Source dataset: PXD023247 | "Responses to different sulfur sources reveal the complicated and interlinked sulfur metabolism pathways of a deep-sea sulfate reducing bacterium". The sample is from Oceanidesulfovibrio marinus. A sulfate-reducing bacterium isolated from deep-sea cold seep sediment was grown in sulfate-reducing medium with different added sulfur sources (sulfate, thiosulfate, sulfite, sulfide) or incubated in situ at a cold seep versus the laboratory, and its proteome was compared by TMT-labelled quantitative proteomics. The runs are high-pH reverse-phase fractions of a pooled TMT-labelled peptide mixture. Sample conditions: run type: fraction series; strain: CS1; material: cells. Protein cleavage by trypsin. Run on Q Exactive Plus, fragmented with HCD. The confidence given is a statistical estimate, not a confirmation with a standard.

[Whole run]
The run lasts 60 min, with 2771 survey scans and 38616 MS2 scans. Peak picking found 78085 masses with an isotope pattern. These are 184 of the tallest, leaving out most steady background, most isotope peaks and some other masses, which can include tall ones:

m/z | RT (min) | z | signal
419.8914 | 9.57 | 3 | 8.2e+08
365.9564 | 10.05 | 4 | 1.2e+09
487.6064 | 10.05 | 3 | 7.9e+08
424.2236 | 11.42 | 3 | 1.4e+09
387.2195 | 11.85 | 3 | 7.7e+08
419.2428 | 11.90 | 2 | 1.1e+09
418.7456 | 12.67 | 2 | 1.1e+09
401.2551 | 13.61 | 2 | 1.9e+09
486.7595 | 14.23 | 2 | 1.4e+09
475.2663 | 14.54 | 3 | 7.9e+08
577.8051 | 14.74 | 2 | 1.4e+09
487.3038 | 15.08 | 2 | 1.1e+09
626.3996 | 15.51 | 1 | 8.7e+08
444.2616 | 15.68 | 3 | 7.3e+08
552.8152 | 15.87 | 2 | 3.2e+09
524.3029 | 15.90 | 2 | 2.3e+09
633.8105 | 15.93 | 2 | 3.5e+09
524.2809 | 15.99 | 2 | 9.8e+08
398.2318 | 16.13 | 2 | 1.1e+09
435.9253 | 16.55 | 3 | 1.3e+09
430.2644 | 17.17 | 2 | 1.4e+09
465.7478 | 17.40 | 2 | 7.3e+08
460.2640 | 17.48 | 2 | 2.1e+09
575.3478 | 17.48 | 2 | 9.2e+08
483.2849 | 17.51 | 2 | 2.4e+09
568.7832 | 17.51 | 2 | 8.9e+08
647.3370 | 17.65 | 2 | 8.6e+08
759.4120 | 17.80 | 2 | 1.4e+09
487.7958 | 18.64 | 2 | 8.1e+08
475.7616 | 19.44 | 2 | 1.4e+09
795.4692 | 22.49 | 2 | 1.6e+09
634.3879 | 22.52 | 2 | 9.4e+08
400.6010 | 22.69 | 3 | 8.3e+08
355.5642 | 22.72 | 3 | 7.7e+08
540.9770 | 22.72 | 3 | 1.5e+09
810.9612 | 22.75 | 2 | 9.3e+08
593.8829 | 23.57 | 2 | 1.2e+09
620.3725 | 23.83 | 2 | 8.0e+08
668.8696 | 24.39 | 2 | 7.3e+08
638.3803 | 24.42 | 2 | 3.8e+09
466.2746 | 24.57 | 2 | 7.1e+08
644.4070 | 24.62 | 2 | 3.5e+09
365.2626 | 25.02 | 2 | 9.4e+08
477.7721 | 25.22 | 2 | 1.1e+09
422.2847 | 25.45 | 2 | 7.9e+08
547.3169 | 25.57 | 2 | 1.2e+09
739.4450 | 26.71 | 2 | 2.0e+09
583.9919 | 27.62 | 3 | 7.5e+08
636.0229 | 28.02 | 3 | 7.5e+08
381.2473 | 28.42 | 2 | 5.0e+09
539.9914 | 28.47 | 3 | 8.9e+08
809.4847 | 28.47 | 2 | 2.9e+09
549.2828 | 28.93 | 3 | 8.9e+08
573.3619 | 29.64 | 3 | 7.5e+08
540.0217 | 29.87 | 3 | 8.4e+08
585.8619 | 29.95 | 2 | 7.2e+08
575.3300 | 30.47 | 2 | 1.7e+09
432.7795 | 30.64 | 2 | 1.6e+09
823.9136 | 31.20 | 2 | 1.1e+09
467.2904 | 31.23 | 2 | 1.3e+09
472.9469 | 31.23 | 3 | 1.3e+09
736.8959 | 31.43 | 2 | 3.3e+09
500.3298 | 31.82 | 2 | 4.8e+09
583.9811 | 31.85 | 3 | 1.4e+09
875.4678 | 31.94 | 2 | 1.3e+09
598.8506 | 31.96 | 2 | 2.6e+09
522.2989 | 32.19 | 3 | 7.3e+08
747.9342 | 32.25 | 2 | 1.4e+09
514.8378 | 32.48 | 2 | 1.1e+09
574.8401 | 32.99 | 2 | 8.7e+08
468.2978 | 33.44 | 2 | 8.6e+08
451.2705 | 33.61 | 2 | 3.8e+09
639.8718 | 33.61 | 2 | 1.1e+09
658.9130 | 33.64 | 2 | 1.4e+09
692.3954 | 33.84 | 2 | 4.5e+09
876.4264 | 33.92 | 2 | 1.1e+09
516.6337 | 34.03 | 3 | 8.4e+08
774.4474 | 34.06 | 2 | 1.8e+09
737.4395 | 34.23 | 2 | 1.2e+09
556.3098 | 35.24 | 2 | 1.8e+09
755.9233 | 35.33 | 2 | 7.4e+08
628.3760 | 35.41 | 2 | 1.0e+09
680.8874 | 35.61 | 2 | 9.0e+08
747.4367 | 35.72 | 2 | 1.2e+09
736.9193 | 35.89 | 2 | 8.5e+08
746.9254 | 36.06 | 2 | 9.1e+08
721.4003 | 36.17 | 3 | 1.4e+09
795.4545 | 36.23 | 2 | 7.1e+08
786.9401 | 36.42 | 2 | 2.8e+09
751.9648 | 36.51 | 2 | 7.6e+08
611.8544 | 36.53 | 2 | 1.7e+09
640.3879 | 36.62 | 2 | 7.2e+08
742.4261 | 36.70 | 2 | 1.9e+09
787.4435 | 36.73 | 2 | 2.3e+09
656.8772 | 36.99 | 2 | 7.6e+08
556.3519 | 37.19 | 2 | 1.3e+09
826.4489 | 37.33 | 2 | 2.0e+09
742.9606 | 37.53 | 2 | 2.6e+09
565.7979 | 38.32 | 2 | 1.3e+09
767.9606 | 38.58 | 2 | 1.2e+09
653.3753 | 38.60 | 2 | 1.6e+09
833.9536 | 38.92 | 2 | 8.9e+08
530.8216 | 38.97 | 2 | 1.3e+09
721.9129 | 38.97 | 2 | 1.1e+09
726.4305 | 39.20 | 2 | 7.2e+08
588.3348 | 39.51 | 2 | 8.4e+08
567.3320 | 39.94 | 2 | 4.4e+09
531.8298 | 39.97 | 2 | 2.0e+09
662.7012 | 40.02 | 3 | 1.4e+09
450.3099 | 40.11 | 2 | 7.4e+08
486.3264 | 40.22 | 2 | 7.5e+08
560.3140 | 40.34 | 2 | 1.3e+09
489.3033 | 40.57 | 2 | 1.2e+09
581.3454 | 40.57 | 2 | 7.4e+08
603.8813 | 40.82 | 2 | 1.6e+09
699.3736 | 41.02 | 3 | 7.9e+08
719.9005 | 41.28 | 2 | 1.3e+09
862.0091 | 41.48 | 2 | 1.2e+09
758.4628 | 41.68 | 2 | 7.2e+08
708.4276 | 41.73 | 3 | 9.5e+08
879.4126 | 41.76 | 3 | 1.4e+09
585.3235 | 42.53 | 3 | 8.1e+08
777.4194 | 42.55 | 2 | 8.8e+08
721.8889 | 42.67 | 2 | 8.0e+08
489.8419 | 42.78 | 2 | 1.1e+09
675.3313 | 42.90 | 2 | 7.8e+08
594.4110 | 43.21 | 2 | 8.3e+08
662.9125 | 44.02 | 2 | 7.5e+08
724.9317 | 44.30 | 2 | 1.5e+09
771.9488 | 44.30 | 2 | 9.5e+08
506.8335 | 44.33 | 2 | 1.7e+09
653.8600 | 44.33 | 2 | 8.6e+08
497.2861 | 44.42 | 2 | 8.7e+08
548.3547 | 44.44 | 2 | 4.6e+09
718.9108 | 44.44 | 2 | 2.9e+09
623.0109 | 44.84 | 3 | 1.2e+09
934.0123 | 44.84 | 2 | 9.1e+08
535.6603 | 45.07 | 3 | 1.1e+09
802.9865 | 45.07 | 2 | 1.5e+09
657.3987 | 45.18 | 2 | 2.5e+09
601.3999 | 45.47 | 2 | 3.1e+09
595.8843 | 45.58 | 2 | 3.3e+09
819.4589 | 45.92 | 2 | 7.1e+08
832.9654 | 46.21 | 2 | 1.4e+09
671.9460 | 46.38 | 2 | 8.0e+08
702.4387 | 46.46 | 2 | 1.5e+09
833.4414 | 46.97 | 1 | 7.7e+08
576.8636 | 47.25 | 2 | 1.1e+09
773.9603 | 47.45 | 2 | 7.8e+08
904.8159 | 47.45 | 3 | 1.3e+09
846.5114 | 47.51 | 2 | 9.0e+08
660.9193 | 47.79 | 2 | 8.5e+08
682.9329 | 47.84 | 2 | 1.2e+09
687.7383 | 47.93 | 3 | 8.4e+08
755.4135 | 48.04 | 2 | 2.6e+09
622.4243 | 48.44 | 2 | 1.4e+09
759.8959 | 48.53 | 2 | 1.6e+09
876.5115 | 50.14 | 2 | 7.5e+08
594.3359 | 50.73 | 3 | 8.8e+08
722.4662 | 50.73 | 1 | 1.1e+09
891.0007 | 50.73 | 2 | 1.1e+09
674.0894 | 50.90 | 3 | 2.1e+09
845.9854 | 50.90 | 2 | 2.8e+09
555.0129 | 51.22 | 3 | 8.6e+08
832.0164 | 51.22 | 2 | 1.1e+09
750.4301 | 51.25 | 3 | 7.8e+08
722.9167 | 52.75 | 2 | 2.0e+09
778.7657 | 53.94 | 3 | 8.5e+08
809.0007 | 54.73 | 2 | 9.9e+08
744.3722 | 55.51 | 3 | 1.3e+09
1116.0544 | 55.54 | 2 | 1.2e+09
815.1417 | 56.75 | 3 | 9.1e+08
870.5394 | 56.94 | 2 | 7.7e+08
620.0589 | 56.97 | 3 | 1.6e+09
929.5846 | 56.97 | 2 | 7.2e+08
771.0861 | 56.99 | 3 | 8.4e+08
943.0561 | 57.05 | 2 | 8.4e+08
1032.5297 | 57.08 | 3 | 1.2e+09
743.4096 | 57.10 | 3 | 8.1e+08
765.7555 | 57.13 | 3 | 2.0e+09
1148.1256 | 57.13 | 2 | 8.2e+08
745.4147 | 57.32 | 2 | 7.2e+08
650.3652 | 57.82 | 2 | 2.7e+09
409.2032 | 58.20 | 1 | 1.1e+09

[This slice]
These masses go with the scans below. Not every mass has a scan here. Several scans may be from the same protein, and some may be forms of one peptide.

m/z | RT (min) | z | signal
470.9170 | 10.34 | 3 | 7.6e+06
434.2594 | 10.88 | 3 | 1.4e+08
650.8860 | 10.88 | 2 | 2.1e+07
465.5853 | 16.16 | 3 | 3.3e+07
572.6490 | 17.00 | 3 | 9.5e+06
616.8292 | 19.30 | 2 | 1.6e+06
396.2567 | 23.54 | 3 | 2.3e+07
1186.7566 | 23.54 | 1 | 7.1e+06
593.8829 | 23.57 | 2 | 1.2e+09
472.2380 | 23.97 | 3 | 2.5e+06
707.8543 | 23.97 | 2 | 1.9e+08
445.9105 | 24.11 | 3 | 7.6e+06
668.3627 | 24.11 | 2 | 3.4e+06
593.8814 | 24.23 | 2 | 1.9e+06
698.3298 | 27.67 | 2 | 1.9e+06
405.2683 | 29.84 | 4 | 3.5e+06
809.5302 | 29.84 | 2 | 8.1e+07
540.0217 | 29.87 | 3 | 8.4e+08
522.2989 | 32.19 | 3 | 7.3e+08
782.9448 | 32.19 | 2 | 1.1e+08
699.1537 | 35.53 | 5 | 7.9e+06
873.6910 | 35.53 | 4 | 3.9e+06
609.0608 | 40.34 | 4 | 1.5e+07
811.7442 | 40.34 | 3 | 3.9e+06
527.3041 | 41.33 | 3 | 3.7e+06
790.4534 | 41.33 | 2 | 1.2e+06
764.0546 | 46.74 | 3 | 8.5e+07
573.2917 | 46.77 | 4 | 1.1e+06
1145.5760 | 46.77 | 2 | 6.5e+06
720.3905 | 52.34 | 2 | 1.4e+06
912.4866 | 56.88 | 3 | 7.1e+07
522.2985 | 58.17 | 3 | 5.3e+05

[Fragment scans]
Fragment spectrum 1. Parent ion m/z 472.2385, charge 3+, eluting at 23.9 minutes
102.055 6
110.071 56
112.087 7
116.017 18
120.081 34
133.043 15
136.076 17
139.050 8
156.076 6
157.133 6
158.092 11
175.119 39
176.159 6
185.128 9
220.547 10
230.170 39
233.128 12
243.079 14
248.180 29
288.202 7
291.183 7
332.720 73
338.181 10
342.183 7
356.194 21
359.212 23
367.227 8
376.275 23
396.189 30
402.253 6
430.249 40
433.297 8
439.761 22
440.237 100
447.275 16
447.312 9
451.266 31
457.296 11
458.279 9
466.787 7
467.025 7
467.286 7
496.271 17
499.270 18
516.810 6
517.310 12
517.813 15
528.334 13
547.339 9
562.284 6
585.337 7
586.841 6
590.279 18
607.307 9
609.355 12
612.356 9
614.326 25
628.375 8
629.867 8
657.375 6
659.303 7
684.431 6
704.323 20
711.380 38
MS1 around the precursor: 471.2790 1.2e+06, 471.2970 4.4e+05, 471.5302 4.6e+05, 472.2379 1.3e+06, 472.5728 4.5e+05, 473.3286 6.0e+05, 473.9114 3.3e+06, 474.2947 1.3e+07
Top candidate: (tmt)-EAC(cam)NPYYLR (99%)
Protein: Pyruvate:ferredoxin oxidoreductase (nifJ, A0ABX6NC80)
Identified fragments:
ion	m/z
imm. E	102.055
imm. R-NH3	112.087
imm. C(cam)	133.043
imm. Y	136.076
y1-NH3	158.092
y1	175.119
tag ion	230.170
y2	288.202
y5^2	356.194
b1	359.212
a2	402.253
b2	430.249
y3	451.266
a3	562.284
b3	590.279
y4	614.326
b4	704.323
y5	711.380

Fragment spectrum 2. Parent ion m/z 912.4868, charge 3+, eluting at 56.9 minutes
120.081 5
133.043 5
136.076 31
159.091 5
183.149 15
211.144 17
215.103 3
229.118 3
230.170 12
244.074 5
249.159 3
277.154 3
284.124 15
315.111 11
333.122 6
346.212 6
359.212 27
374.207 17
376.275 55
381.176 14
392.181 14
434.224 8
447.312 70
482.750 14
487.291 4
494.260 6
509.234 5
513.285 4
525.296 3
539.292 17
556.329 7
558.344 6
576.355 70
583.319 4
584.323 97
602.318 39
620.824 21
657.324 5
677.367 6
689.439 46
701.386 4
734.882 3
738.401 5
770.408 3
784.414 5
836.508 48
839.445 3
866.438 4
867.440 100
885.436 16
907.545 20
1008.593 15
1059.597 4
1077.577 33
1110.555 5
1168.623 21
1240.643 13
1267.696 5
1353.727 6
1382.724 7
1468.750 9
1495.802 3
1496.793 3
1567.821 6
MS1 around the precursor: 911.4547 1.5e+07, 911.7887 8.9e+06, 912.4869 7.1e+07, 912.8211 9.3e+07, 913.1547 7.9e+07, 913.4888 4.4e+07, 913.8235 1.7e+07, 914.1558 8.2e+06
Top candidate: (tmt)-EPGAPGEPLYLDVC(cam)TAFLEAK(tmt) (99%)
Protein: Pyruvate:ferredoxin oxidoreductase (nifJ, A0ABX6NC80)
Identified fragments:
ion	m/z
imm. F	120.081
imm. C(cam)	133.043
imm. Y	136.076
int. PL-CO	183.149
int. PL	211.144
int. DV	215.103
int. LD	229.118
tag ion	230.170
int. LY-CO	249.159
int. LY	277.154
int. PGE	284.124
int. C(cam)TA-H2O	315.111
int. C(cam)TA	333.122
b1	359.212
int. PLY	374.207
y1	376.275
int. PGEP	381.176
int. YLD	392.181
y2	447.312
int. PLYL	487.291
int. PGEPL	494.260
int. PGAPGE	509.234
b3	513.285
a4	556.329
y3-H2O	558.344
y3	576.355
b4	584.323
int. PLYLD	602.318
int. PGEPLY	657.324
y4	689.439
int. PLYLDV	701.386
b6	738.401
y5	836.508
a7	839.445
b7	867.440
y6	907.545
y7	1008.593
b9	1077.577
y8	1168.623
b10	1240.643
y9	1267.696
b11	1353.727
y10	1382.724
b12	1468.750
y11	1495.802
y11 iso1	1496.793
b13	1567.821

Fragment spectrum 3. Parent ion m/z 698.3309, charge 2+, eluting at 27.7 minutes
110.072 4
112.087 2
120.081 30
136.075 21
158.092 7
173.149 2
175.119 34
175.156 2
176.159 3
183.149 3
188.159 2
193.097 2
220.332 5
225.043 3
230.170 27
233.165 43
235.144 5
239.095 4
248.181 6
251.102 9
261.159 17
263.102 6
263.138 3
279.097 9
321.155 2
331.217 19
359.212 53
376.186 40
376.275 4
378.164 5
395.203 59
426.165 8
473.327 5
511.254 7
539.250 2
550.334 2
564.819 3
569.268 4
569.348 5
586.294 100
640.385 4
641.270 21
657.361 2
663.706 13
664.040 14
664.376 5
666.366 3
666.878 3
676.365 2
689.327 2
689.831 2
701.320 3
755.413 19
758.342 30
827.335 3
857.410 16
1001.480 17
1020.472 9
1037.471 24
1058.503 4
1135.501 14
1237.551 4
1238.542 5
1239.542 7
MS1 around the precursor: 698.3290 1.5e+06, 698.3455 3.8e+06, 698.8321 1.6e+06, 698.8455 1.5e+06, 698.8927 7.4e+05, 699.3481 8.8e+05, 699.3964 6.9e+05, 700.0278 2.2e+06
Top candidate: LFDYVGDPNAER (99%)
Protein: Pyruvate:ferredoxin oxidoreductase (nifJ, A0ABX6NC80)
Identified fragments:
ion	m/z
imm. R-NH3	112.087
imm. F	120.081
imm. Y	136.075
y1-NH3	158.092
y1	175.119
a2	233.165
int. YV-CO	235.144
int. DY-CO	251.102
b2	261.159
int. FD	263.102
int. YV	263.138
int. DY	279.097
b3	376.186
int. DYV	378.164
int. FDY	426.165
a4	511.254
b4	539.250
y5-NH3	569.268
y5	586.294
prec-H2O^2	689.327
prec-H2O^2 iso1	689.831
y6	701.320
y7	758.342
y8	857.410
y9	1020.472
y10	1135.501

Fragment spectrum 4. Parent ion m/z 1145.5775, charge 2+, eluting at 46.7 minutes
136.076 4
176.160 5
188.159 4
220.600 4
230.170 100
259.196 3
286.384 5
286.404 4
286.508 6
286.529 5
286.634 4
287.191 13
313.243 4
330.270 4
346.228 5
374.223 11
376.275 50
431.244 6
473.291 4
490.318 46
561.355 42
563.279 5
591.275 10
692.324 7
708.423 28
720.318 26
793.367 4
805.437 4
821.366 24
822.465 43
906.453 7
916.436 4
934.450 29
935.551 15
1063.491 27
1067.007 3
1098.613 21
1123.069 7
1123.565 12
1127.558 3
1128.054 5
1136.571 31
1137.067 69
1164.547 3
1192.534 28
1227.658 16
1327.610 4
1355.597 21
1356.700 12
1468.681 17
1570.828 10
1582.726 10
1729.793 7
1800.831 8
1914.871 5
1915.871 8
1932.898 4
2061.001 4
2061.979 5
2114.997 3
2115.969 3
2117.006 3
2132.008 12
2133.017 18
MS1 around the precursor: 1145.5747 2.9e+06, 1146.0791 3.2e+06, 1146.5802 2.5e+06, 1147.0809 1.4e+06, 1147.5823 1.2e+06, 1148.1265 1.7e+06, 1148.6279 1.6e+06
Top candidate: (tmt)-GSGC(cam)ETIEEYINFANK(tmt) (99%)
Protein: Pyruvate:ferredoxin oxidoreductase (nifJ, A0ABX6NC80)
Identified fragments:
ion	m/z
imm. Y	136.076
tag ion	230.170
a1	259.196
b1	287.191
a2	346.228
b2	374.223
y1	376.275
b3	431.244
y2-NH3	473.291
y2	490.318
y3	561.355
a4	563.279
b4	591.275
a5	692.324
y4	708.423
b5	720.318
a6	793.367
y5-NH3	805.437
b6	821.366
y5	822.465
a7	906.453
b7-H2O	916.436
b7	934.450
y6	935.551
b8	1063.491
y7	1098.613
prec-H2O^2	1136.571
prec-NH3^2	1137.067
a9	1164.547
b9	1192.534
y8	1227.658
a10	1327.610
b10	1355.597
y9	1356.700
b11	1468.681
y11	1570.828
b12	1582.726
b13	1729.793
b14	1800.831
b15	1914.871
b15 iso1	1915.871

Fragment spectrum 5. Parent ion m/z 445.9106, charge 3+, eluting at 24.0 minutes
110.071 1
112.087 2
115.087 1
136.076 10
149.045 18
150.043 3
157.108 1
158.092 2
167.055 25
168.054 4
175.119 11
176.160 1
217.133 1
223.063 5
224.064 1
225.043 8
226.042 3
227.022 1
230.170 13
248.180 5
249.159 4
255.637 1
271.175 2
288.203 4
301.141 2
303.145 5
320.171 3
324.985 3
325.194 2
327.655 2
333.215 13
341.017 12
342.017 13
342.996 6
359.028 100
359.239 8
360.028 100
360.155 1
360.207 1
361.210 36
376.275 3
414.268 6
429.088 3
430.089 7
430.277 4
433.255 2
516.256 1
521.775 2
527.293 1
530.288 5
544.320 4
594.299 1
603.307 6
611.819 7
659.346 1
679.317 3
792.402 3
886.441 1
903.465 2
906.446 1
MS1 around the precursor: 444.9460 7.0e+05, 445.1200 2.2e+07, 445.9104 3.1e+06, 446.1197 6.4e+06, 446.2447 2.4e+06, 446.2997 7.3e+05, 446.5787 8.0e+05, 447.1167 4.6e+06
Top candidate: LYRPFDNAALR (99%)
Protein: Pyruvate:ferredoxin oxidoreductase (nifJ, A0ABX6NC80)
Identified fragments:
ion	m/z
imm. R-NH3	112.087
imm. Y	136.076
y1-H2O	157.108
y1-NH3	158.092
y1	175.119
b3^2	217.133
a2	249.159
y2-NH3	271.175
y2	288.203
y3	359.239
y4	430.277
b3	433.255
y9-NH3^2	521.775
y5-NH3	527.293
y9^2	530.288
y5	544.320
y10-NH3^2	603.307
y10^2	611.819
y6	659.346
b6	792.402
y8-NH3	886.441
y8	903.465
b7	906.446

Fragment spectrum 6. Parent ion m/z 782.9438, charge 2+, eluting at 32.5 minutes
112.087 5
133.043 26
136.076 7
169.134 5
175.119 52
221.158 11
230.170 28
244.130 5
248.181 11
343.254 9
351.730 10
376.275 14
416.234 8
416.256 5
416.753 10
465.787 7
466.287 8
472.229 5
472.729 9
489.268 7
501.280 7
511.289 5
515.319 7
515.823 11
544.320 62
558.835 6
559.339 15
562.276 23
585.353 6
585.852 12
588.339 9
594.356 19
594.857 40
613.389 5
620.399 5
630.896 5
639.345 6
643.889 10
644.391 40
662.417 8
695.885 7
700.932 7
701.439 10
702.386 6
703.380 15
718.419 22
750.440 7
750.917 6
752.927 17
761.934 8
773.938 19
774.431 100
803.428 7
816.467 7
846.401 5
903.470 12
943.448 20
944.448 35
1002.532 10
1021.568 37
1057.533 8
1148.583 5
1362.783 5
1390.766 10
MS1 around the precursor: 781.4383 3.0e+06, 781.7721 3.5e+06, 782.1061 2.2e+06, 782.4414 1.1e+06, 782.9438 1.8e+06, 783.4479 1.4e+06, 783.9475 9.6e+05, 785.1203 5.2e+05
Compared with scan 5, this peptide measures about 229.16 Da heavier. Recurring here: scan 5's y1, y5 and y8. Shifted by that mass: that scan's b3 to 662.417, b6 to 1021.568.
Top candidate: (tmt)-LYRPFDNAALR (90%)
Protein: Pyruvate:ferredoxin oxidoreductase (nifJ, A0ABX6NC80)
Identified fragments:
ion	m/z
imm. R-NH3	112.087
imm. Y	136.076
y1	175.119
tag ion	230.170
b1	343.254
b6^2	511.289
y5	544.320
b9^2	639.345
b3	662.417
b10^2	695.885
prec-H2O^2	773.938
prec-NH3^2	774.431
y8	903.470
b6	1021.568
b10	1390.766

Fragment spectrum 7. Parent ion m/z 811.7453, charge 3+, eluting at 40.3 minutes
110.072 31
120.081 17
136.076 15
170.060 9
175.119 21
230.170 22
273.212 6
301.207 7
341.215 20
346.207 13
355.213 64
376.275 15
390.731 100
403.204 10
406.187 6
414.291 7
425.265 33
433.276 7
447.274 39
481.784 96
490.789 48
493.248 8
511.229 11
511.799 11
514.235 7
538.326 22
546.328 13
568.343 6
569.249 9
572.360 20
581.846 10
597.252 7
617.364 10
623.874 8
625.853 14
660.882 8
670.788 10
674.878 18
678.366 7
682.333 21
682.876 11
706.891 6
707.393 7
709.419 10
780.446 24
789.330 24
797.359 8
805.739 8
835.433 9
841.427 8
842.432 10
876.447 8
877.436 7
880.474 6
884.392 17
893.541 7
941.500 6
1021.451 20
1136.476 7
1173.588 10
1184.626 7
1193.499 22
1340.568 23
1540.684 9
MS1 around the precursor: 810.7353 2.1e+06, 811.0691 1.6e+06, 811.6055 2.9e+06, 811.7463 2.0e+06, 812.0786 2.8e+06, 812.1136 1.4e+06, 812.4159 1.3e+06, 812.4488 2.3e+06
Top candidate: (tmt)-AIASHALSIFGDHSDIYAC(cam)R (99%)
Protein: Pyruvate:ferredoxin oxidoreductase (nifJ, A0ABX6NC80)
Identified fragments:
ion	m/z
imm. H	110.072
imm. F	120.081
imm. Y	136.076
y1	175.119
tag ion	230.170
a1	273.212
b1	301.207
b5-H2O^2	346.207
b5^2	355.213
b6^2	390.731
y3	406.187
b2	414.291
b7^2	447.274
b8-H2O^2	481.784
b8^2	490.789
y8^2	511.229
b9-H2O^2	538.326
y4	569.249
b4	572.360
y10^2	597.252
y11^2	670.788
y5	682.333
b12^2	706.891
b12^2 iso1	707.393
b5	709.419
y6	797.359
prec-H2O^3	805.739
b15^2	876.447
y7	884.392
b7	893.541
y8	1021.451
y9	1136.476
y10	1193.499
y11	1340.568
y13	1540.684

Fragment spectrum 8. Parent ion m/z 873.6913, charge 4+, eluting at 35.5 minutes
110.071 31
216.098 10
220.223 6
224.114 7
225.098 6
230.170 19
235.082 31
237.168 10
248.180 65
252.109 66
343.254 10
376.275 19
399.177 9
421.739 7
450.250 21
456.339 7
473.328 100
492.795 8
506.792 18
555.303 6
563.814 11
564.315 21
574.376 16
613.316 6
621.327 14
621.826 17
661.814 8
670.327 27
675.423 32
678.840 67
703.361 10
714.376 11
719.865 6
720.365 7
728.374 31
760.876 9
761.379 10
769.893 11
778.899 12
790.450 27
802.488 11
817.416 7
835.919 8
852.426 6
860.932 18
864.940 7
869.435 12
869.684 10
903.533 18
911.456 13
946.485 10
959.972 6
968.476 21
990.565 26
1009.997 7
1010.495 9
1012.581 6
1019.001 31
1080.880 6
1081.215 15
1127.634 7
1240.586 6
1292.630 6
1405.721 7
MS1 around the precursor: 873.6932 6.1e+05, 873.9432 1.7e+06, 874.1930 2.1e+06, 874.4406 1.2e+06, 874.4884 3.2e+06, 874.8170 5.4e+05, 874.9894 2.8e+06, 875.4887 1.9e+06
Top candidate: (tmt)-NHFTIGINDDVTNTSLDYDHSLDTTPK(tmt) (99%)
Protein: Pyruvate:ferredoxin oxidoreductase (nifJ, A0ABX6NC80)
Identified fragments:
ion	m/z
imm. H	110.071
int. TN	216.098
int. HS	225.098
tag ion	230.170
y2^2	237.168
y1	376.275
b5^2	421.739
b6^2	450.250
y2	473.328
b7^2	506.792
b8-NH3^2	555.303
b8^2	563.814
y8^2	564.315
y3	574.376
y9-NH3^2	613.316
b9^2	621.327
y9^2	621.826
b10-NH3^2	670.327
y4	675.423
b10^2	678.840
y10^2	703.361
b11-NH3^2	719.865
b11-NH3^2 iso1	720.365
b11^2	728.374
y11^2	760.876
y11^2 iso1	761.379
b12-H2O^2	769.893
b12^2	778.899
y5	790.450
y12^2	817.416
b13^2	835.919
y13-NH3^2	852.426
y13^2	860.932
prec-NH3^4	869.435
prec-NH3^4 iso1	869.684
y6	903.533
y14^2	911.456
y15-NH3^2	959.972
y15^2	968.476
y7	990.565
y16-H2O^2	1009.997
y16-NH3^2	1010.495
b7	1012.581
y16^2	1019.001
y8	1127.634
y20^2	1240.586
y10	1405.721

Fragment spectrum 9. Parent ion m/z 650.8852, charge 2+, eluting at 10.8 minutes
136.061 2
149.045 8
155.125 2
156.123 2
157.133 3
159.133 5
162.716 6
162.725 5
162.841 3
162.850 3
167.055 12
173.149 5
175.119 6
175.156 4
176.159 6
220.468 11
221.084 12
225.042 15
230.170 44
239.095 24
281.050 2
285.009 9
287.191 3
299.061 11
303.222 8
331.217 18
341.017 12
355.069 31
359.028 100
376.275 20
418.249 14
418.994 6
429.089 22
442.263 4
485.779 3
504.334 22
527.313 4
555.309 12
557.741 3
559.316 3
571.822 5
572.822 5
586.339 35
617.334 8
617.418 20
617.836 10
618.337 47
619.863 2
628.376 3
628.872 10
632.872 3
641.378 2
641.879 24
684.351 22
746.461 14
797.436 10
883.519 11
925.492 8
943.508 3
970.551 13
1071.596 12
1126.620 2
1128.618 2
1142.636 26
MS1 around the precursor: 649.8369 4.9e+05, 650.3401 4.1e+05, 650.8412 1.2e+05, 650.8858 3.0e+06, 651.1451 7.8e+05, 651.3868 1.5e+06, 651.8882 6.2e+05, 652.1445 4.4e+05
Top candidate: (tmt)-TSHEIQK(tmt) (99%)
Protein: Pyruvate:ferredoxin oxidoreductase (nifJ, A0ABX6NC80)
Identified fragments:
ion	m/z
tag ion	230.170
a1	303.222
b1	331.217
y1	376.275
b2	418.249
y5^2	442.263
y6^2	485.779
y2	504.334
a3	527.313
b3	555.309
y3	617.418
prec-H2O^2	641.879
b4	684.351
y4	746.461
b5	797.436
y5	883.519
b6	925.492
y6	970.551

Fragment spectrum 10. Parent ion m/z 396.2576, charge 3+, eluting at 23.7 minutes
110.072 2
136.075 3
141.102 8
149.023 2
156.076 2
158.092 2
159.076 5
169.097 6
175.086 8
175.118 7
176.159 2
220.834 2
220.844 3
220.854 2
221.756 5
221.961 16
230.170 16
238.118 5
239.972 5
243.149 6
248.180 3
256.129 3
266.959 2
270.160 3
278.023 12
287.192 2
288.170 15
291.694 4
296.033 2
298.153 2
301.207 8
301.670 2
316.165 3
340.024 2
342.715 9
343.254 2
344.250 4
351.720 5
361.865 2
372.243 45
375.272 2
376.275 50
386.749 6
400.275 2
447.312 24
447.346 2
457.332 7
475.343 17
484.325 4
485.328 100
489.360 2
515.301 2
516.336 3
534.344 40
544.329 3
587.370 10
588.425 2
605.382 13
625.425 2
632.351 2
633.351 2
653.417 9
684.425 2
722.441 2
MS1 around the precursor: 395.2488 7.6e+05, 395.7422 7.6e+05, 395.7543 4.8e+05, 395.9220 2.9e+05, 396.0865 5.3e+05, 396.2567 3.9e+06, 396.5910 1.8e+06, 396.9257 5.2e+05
Top candidate: (tmt)-AALPASAK(tmt) (99%)
Protein: Pyruvate:ferredoxin oxidoreductase (nifJ, A0ABX6NC80)
Identified fragments:
ion	m/z
int. PA-CO	141.102
int. AS	159.076
int. PA	169.097
tag ion	230.170
int. PAS-H2O	238.118
int. PAS	256.129
b1	301.207
y5-H2O^2	342.715
a2	344.250
y5^2	351.720
b2	372.243
y1	376.275
y2	447.312
a3	457.332
b3	485.328
y3-H2O	516.336
y3	534.344
y4-H2O	587.370
y4	605.382
a5	625.425
b5	653.417
y5-H2O	684.425
b6-H2O	722.441

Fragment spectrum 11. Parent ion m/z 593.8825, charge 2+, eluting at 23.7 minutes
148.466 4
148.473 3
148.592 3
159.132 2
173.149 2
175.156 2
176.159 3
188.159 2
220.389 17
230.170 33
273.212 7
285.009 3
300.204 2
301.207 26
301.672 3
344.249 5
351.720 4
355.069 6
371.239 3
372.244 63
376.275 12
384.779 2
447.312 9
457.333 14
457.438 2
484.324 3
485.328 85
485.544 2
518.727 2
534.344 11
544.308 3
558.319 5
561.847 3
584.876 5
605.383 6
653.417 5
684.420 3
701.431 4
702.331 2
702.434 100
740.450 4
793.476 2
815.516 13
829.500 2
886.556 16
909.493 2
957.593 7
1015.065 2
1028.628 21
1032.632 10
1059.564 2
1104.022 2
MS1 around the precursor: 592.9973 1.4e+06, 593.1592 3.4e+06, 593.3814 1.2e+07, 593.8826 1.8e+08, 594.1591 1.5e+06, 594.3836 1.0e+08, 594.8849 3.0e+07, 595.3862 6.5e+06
The same neutral mass as scan 10, at another charge and at about the same time. The peaks in common include that scan's b2, b3, b5, y1, y2, y3, y4 and y5^2.
Top candidate: (tmt)-AALPASAK(tmt) (99%)
Protein: Pyruvate:ferredoxin oxidoreductase (nifJ, A0ABX6NC80)
Identified fragments:
ion	m/z
tag ion	230.170
a1	273.212
b1	301.207
a2	344.249
y5^2	351.720
b2	372.244
y1	376.275
y2	447.312
a3	457.333
b3	485.328
y3	534.344
prec-H2O^2	584.876
y4	605.383
b5	653.417
y5-H2O	684.420
y5	702.434
b6	740.450
b7-H2O	793.476
y6	815.516
y7	886.556

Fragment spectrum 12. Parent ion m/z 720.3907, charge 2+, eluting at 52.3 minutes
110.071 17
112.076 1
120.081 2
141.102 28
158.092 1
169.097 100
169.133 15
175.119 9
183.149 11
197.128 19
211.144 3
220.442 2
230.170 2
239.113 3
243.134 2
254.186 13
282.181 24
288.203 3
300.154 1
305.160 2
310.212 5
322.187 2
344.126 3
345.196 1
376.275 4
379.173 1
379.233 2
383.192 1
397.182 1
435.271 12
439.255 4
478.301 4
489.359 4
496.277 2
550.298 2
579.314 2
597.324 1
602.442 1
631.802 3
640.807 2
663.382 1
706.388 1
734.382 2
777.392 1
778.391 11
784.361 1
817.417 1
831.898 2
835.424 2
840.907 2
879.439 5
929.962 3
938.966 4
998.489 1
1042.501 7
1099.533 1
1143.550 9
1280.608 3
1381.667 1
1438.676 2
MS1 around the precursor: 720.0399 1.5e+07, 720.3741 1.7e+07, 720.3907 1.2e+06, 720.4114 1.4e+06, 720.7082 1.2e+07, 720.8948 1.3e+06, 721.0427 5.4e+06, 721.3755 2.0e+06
Top candidate: (tmt)-N(deam)IFGDFVEIR (70%)
Protein: Pyruvate:ferredoxin oxidoreductase (nifJ, A0ABX6NC80), if the peptide is right
Identified fragments:
ion	m/z
imm. F	120.081
y1-NH3	158.092
y1	175.119
tag ion	230.170
y2	288.203
b1	345.196
y5	663.382
b5	777.392
y7-H2O	817.417
y7	835.424

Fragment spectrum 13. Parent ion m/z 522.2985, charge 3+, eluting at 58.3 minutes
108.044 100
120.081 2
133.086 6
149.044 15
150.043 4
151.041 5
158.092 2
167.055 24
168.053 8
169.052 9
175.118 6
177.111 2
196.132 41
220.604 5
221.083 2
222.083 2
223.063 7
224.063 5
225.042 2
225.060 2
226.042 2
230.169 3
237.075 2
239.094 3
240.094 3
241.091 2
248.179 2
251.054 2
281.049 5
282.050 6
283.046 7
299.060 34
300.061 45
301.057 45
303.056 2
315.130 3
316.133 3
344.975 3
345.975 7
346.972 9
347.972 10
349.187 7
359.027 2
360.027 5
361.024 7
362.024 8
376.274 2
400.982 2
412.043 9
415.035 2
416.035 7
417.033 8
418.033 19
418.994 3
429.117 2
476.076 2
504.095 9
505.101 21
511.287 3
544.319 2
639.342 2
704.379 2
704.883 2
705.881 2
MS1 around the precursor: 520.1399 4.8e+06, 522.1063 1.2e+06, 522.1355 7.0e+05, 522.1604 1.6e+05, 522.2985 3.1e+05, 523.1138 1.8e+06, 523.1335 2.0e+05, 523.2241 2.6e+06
Same neutral mass as scan 6, at another charge, but 26 min later. Recurring here: scan 6's b6^2, b9^2, y1 and y5.
Top candidate: (tmt)-LYRPFDNAALR (55%); alternatively (tmt)-M(ox)TSERSRLALR (5%)
Protein: Pyruvate:ferredoxin oxidoreductase (nifJ, A0ABX6NC80), if the peptide is right
Identified fragments, taking the likeliest candidate:
ion	m/z
imm. F	120.081
y1-NH3	158.092
y1	175.118
tag ion	230.169
b6^2	511.287
y5	544.319
b9^2	639.342

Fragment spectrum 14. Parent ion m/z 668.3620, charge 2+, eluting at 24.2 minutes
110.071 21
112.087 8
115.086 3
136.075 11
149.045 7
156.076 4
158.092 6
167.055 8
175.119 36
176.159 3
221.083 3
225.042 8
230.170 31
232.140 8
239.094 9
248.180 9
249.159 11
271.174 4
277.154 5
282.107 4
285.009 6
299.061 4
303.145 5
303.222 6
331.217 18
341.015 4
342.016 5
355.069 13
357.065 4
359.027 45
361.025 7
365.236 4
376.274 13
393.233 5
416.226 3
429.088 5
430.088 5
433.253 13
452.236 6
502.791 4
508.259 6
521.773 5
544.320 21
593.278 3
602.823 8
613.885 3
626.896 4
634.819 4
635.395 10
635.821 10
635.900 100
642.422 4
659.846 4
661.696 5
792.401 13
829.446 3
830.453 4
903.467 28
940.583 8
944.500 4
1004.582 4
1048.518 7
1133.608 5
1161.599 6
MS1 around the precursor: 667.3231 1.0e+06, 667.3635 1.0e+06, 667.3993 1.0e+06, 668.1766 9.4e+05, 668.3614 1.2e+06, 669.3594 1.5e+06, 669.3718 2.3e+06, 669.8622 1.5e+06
Same neutral mass as scan 5, at another charge and at about the same time. The peaks in common include scan 5's b3, b6, y1, y5 and y8.
Top candidate: LYRPFDNAALR (98%)
Protein: Pyruvate:ferredoxin oxidoreductase (nifJ, A0ABX6NC80)
Identified fragments:
ion	m/z
imm. R-NH3	112.087
imm. Y	136.075
y1-NH3	158.092
y1	175.119
a2	249.159
y2-NH3	271.174
b2	277.154
b3-NH3	416.226
b3	433.253
y8^2	452.236
y9-NH3^2	521.773
y5	544.320
prec-NH3^2	659.846
b6	792.401
y8	903.467
b9	1048.518
a10	1133.608
b10	1161.599

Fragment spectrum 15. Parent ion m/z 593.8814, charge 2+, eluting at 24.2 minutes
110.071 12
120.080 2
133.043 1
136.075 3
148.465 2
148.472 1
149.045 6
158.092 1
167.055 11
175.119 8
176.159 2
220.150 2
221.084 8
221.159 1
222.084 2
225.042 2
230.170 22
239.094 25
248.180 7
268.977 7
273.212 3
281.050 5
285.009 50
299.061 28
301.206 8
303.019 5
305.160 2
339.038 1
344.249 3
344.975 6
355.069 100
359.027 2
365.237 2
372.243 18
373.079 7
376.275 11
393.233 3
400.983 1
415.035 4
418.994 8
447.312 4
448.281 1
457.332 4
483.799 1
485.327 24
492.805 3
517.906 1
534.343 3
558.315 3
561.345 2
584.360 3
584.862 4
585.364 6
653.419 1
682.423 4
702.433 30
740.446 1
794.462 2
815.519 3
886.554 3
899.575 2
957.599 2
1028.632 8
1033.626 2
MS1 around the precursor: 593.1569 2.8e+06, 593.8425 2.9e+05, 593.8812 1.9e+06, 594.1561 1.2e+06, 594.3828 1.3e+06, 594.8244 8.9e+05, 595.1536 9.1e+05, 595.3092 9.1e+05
The same precursor as scan 11. Shared peaks include scan 11's b5, b6, y1, y2, y3, y5, y6 and y7.
Top candidate: (tmt)-AALPASAK(tmt) (99%)
Protein: Pyruvate:ferredoxin oxidoreductase (nifJ, A0ABX6NC80)
Identified fragments:
ion	m/z
tag ion	230.170
a1	273.212
b1	301.206
a2	344.249
b2	372.243
y1	376.275
y2	447.312
a3	457.332
b3	485.327
y3	534.343
prec-NH3^2	585.364
b5	653.419
y5	702.433
b6	740.446
y6	815.519
y7	886.554

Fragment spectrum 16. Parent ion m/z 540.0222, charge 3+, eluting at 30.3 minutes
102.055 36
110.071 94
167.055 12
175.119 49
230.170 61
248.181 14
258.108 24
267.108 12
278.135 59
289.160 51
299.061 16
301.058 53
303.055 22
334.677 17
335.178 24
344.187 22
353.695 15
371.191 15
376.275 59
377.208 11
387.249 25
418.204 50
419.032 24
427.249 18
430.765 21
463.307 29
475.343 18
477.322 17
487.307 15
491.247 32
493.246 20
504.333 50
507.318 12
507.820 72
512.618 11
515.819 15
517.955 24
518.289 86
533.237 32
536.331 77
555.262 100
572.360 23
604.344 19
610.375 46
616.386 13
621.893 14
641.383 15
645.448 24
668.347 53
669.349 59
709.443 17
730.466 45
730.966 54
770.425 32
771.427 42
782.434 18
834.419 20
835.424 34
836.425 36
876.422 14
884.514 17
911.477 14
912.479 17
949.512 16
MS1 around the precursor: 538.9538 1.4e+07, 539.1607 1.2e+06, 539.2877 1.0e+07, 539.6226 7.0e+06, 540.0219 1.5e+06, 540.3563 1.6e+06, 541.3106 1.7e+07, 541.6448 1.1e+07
Top candidate: (tmt)-K(tmt)GESLGLVK(tmt) (90%)
Protein: Pyruvate:ferredoxin oxidoreductase (nifJ, A0ABX6NC80)
Identified fragments:
ion	m/z
imm. E	102.055
tag ion	230.170
y1	376.275
b3^2	387.249
b4^2	430.765
y2	475.343
b5^2	487.307
y8-H2O^2	507.318
b6^2	515.819
b7^2	572.360
b8^2	621.893
y4	645.448

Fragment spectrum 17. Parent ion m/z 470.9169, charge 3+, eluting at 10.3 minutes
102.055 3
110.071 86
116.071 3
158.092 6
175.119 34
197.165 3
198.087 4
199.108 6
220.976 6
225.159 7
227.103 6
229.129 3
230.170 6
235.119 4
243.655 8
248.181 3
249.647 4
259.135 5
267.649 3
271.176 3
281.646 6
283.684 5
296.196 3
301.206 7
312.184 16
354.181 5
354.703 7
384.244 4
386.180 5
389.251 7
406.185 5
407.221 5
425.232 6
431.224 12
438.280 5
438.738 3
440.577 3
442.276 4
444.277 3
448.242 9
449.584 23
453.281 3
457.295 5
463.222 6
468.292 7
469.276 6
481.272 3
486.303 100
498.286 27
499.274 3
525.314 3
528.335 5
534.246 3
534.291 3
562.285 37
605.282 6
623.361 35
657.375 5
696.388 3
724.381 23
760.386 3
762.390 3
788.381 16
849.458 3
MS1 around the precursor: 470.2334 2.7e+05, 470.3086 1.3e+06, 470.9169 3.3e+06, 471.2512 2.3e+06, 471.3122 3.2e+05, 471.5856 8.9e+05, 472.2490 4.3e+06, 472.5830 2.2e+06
Top candidate: (tmt)-AM(ox)NPEHPTIR (99%)
Protein: Pyruvate:ferredoxin oxidoreductase (nifJ, A0ABX6NC80)
Identified fragments:
ion	m/z
imm. E	102.055
imm. H	110.071
y1-NH3	158.092
y1	175.119
int. PT	199.108
int. PE	227.103
tag ion	230.170
int. HP	235.119
y4^2	243.655
y2-NH3	271.176
b1	301.206
y5^2	312.184
b2-CH4SO	384.244
y3	389.251
y7^2	425.232
b2	448.242
prec-CH4SO^3	449.584
b6^2	463.222
y4-H2O	468.292
y4-NH3	469.276
y4	486.303
b3-CH4SO	498.286
a3	534.291
b3	562.285
y5	623.361
b5-CH4SO	724.381
a5	760.386
b5	788.381
y7	849.458
Apparently also in the isolation window: (tmt)-VQAEM(ox)AQAC(cam)R, charge 3, m/z 470.23; its peaks: y3 406.185, b2 457.295, b3 528.335, y4 534.246, y5 605.282, b4 657.375

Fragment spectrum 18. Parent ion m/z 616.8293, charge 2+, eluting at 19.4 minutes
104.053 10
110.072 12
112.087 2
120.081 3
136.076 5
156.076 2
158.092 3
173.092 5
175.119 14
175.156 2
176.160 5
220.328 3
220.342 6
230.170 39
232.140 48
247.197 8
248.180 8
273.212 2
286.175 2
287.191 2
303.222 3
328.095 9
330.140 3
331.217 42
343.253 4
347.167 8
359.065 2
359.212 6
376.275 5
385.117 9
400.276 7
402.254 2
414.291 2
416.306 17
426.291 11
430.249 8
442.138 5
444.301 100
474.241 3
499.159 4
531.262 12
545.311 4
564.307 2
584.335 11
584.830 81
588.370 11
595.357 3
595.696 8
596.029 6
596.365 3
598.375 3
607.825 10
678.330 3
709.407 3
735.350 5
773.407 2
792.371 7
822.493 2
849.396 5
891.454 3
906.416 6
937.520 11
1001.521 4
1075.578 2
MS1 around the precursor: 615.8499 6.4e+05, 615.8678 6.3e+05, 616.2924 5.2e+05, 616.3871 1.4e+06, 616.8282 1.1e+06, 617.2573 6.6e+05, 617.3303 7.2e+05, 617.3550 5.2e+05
Top candidate: (tmt)-EAPM(ox)VIN(deam)GR (99%)
Protein: Pyruvate:ferredoxin oxidoreductase (nifJ, A0ABX6NC80)
Identified fragments:
ion	m/z
imm. M	104.053
imm. R-NH3	112.087
y1-NH3	158.092
y1	175.119
tag ion	230.170
y2	232.140
y3-NH3	330.140
a1	331.217
y3	347.167
b1	359.212
a2	402.254
b2	430.249
prec-CH4SO^2	584.830
prec-H2O^2	607.825
b5-CH4SO	709.407
b5	773.407
b6-CH4SO	822.493
b7-CH4SO	937.520
b7	1001.521

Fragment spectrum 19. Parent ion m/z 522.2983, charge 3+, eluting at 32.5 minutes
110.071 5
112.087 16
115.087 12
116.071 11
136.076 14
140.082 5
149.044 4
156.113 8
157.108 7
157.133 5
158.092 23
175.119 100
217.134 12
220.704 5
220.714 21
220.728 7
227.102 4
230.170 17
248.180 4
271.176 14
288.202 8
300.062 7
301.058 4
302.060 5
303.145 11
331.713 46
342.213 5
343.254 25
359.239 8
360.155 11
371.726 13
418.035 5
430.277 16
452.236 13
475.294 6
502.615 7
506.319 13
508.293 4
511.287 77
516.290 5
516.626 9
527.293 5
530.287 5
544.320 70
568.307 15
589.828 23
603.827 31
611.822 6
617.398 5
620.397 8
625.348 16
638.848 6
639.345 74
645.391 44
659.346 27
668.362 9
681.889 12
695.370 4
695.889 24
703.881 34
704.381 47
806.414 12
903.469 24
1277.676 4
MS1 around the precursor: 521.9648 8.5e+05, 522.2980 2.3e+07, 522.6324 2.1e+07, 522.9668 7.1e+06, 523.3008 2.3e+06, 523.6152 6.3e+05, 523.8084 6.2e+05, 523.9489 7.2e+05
The same neutral mass as scan 6, in a different charge state and at about the same time. Recurring here: that scan's b1, b6^2, b9^2, b10^2, y1, y5 and y8.
Top candidate: (tmt)-LYRPFDNAALR (99%)
Protein: Pyruvate:ferredoxin oxidoreductase (nifJ, A0ABX6NC80)
Identified fragments:
ion	m/z
imm. R-NH3	112.087
imm. Y	136.076
y1-H2O	157.108
y1-NH3	158.092
y1	175.119
tag ion	230.170
y2-NH3	271.176
y2	288.202
b3^2	331.713
y3-NH3	342.213
b1	343.254
y3	359.239
int. PFD	360.155
b4-NH3^2	371.726
y4	430.277
y8^2	452.236
b2	506.319
b6^2	511.287
prec-H2O^3	516.290
prec-NH3^3	516.626
y5-NH3	527.293
y9^2	530.287
y5	544.320
b7^2	568.307
b8^2	603.827
y10^2	611.822
b9^2	639.345
b3-NH3	645.391
y6	659.346
b10^2	695.889
y7	806.414
y8	903.469
b9	1277.676

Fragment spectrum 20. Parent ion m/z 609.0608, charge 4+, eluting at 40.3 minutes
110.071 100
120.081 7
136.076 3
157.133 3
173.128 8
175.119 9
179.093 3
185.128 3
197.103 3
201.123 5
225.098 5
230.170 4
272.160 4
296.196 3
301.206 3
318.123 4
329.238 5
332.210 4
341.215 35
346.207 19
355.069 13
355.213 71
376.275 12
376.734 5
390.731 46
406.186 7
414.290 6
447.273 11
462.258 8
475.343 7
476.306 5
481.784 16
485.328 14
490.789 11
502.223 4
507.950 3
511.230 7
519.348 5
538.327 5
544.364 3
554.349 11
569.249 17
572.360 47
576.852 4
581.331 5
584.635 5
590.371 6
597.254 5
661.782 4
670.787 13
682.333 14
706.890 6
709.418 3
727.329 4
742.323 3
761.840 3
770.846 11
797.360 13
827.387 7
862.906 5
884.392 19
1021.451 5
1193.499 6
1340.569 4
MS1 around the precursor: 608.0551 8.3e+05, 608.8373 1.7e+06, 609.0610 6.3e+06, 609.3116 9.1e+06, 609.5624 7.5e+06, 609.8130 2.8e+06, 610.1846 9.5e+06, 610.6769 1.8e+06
The same neutral mass as scan 7, in a different charge state and at about the same time. Shared peaks include scan 7's y6, y7, y8, y8^2, y10, y10^2, y11 and y11^2.
Top candidate: (tmt)-AIASHALSIFGDHSDIYAC(cam)R (99%)
Protein: Pyruvate:ferredoxin oxidoreductase (nifJ, A0ABX6NC80)
Identified fragments:
ion	m/z
imm. H	110.071
imm. F	120.081
imm. Y	136.076
int. IA-CO	157.133
int. LS-CO	173.128
y1	175.119
int. IA	185.128
int. SH-CO	197.103
int. LS	201.123
int. SH	225.098
tag ion	230.170
int. IAS	272.160
b1	301.206
y2-NH3	318.123
b5-H2O^2	346.207
b5^2	355.213
b6^2	390.731
y3	406.186
b2	414.290
b7^2	447.273
b8-H2O^2	481.784
b3	485.328
b8^2	490.789
y8-H2O^2	502.223
y8^2	511.230
b9-H2O^2	538.327
a4	544.364
b4-H2O	554.349
y4	569.249
b4	572.360
b15^3	584.635
y10^2	597.254
y11-H2O^2	661.782
y11^2	670.787
y5	682.333
b12^2	706.890
b5	709.418
y12^2	727.329
y13-H2O^2	761.840
y13^2	770.846
y6	797.360
y14^2	827.387
y15^2	862.906
y7	884.392
y8	1021.451
y10	1193.499
y11	1340.569

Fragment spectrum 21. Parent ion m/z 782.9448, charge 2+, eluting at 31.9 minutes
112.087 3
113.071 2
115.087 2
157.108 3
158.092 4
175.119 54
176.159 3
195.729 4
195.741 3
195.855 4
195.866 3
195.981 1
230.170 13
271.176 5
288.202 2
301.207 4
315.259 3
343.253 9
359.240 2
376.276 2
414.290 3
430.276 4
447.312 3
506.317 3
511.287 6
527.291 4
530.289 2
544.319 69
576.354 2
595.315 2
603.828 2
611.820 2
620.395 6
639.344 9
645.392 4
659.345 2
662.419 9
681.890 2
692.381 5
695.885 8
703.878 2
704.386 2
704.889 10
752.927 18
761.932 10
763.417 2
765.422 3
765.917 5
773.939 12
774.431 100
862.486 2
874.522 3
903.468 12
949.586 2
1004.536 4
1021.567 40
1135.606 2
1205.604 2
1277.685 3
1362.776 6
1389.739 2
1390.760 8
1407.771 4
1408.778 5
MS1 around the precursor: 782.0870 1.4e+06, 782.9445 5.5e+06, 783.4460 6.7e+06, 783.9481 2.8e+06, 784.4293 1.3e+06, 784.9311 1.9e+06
The same neutral mass as scan 19, in a different charge state. The peaks in common include scan 19's y2, y3, y4, y5, y6, y8, y9^2 and y10^2.
Top candidate: (tmt)-LYRPFDNAALR (99%)
Protein: Pyruvate:ferredoxin oxidoreductase (nifJ, A0ABX6NC80)
Identified fragments:
ion	m/z
imm. R-NH3	112.087
y1-H2O	157.108
y1-NH3	158.092
y1	175.119
tag ion	230.170
y2-NH3	271.176
y2	288.202
a1	315.259
b1	343.253
y3	359.240
y4	430.276
b2	506.317
b6^2	511.287
y5-NH3	527.291
y9^2	530.289
y5	544.319
b8-NH3^2	595.315
b8^2	603.828
y10^2	611.820
b9^2	639.344
b3-NH3	645.392
y6	659.345
b3	662.419
b10^2	695.885
prec-H2O^2	773.939
prec-NH3^2	774.431
y8	903.468
b6-NH3	1004.536
b6	1021.567
b7	1135.606
y10-NH3	1205.604
b9	1277.685
a10	1362.776
b10	1390.760

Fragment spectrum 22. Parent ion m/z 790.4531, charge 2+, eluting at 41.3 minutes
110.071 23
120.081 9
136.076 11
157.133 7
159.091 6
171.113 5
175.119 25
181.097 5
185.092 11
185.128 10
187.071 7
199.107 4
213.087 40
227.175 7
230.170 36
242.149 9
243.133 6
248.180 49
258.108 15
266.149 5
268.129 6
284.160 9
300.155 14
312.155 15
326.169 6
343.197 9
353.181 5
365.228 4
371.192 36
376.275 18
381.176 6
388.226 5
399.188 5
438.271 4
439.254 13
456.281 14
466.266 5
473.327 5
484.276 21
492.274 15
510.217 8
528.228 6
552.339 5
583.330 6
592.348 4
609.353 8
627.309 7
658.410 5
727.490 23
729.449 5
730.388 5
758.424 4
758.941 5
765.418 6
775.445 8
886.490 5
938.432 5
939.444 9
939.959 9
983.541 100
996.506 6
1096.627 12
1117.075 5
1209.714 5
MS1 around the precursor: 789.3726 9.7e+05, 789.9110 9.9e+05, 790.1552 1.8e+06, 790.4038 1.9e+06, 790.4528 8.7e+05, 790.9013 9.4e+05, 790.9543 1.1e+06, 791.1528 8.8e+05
Top candidate: IAGELLPGVFHVTAR (99%)
Protein: Pyruvate:ferredoxin oxidoreductase (nifJ, A0ABX6NC80)
Identified fragments:
ion	m/z
imm. H	110.071
imm. F	120.081
a2	157.133
y1	175.119
b2	185.128
b3	242.149
int. AGE	258.108
int. GEL	300.155
a4	343.197
b4-H2O	353.181
b4	371.192
a5	456.281
b5-H2O	466.266
b5	484.276
y9^2	492.274
y5	583.330
y8	886.490
y9	983.541
y10	1096.627
y11	1209.714

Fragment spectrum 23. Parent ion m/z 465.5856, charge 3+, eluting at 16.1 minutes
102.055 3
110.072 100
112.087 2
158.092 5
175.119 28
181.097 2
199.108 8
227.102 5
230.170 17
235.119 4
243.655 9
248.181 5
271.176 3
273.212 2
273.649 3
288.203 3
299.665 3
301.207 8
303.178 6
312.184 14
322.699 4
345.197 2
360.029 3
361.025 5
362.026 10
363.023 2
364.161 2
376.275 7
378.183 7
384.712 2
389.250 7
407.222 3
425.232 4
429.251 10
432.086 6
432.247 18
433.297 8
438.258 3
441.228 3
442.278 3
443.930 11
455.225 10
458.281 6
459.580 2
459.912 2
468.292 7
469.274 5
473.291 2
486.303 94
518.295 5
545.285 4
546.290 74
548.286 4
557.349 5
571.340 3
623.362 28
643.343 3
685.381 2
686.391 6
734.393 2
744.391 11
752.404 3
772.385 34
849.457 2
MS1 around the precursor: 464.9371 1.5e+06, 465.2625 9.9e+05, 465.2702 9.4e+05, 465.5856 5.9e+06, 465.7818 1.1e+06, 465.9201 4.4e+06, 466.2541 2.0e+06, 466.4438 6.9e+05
Against scan 17, the neutral mass is about 15.99 Da lighter. The peaks in common include that scan's y1, y3, y4, y4^2, y5, y5^2, y7 and y7^2. Shifted by that mass, divided by the ion's charge: that scan's b2 to 432.247, b3 to 546.290, b5 to 772.385, b6^2 to 455.225.
Top candidate: (tmt)-AMNPEHPTIR (99%)
Protein: Pyruvate:ferredoxin oxidoreductase (nifJ, A0ABX6NC80)
Identified fragments:
ion	m/z
imm. E	102.055
imm. H	110.072
imm. R-NH3	112.087
y1-NH3	158.092
y1	175.119
int. PT-H2O	181.097
int. PT	199.108
int. PE	227.102
tag ion	230.170
int. HP	235.119
y4^2	243.655
y2-NH3	271.176
a1	273.212
y2	288.203
b1	301.207
y5-H2O^2	303.178
y5^2	312.184
int. PEH	364.161
y3	389.250
y7^2	425.232
b2	432.247
b6^2	455.225
prec-H2O^3	459.580
prec-NH3^3	459.912
y4-H2O	468.292
y4-NH3	469.274
y4	486.303
a3	518.295
b3	546.290
y5	623.362
b4	643.343
y6-H2O	734.393
a5	744.391
y6	752.404
b5	772.385
y7	849.457

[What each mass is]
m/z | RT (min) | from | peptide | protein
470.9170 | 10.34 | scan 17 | (tmt)-AM(ox)NPEHPTIR | nifJ
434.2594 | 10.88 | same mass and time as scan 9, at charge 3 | (tmt)-TSHEIQK(tmt) | nifJ
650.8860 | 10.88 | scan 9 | (tmt)-TSHEIQK(tmt) | nifJ
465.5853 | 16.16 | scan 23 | (tmt)-AMNPEHPTIR | nifJ
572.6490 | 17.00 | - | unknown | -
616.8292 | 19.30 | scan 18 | (tmt)-EAPM(ox)VIN(deam)GR | nifJ
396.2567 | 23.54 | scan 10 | (tmt)-AALPASAK(tmt) | nifJ
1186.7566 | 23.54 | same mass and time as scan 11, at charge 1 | (tmt)-AALPASAK(tmt) | nifJ
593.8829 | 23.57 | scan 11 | (tmt)-AALPASAK(tmt) | nifJ
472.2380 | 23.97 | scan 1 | (tmt)-EAC(cam)NPYYLR | nifJ
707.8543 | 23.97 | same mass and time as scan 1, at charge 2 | (tmt)-EAC(cam)NPYYLR | nifJ
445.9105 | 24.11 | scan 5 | LYRPFDNAALR | nifJ
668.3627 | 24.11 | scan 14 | LYRPFDNAALR | nifJ
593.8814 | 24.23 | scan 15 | (tmt)-AALPASAK(tmt) | nifJ
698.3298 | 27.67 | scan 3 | LFDYVGDPNAER | nifJ
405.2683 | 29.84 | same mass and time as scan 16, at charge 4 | (tmt)-K(tmt)GESLGLVK(tmt) | nifJ
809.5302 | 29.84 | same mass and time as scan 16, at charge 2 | (tmt)-K(tmt)GESLGLVK(tmt) | nifJ
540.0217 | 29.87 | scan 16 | (tmt)-K(tmt)GESLGLVK(tmt) | nifJ
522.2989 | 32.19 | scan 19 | (tmt)-LYRPFDNAALR | nifJ
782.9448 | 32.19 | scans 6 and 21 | (tmt)-LYRPFDNAALR | nifJ
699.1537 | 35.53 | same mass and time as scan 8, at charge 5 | (tmt)-NHFTIGINDDVTNTSLDYDHSLDTTPK(tmt) | nifJ
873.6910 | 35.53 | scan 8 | (tmt)-NHFTIGINDDVTNTSLDYDHSLDTTPK(tmt) | nifJ
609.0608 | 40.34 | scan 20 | (tmt)-AIASHALSIFGDHSDIYAC(cam)R | nifJ
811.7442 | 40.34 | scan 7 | (tmt)-AIASHALSIFGDHSDIYAC(cam)R | nifJ
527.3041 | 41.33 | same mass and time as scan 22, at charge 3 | IAGELLPGVFHVTAR | nifJ
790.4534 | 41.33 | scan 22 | IAGELLPGVFHVTAR | nifJ
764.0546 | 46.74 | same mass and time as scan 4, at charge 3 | (tmt)-GSGC(cam)ETIEEYINFANK(tmt) | nifJ
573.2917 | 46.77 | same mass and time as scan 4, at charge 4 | (tmt)-GSGC(cam)ETIEEYINFANK(tmt) | nifJ
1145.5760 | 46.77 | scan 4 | (tmt)-GSGC(cam)ETIEEYINFANK(tmt) | nifJ
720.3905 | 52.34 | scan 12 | (tmt)-N(deam)IFGDFVEIR (uncertain) | nifJ, if the peptide is right
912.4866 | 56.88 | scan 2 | (tmt)-EPGAPGEPLYLDVC(cam)TAFLEAK(tmt) | nifJ
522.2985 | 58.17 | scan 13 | (tmt)-LYRPFDNAALR (uncertain) | nifJ, if the peptide is right

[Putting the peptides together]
- Scans 1, 2, 3, 4, 5, 6, 7, 8, 9, 10, 11, 14, 15, 16, 17, 18, 19, 20, 21, 22 and 23: 13 peptides of Pyruvate:ferredoxin oxidoreductase (nifJ, A0ABX6NC80). These scans cover residues 100-134, 176-182, 207-216, 230-238, 260-271, 277-301, 304-322, 332-361 and 387-413 of its 1219 residues. Scans 12 and 13 may belong here too.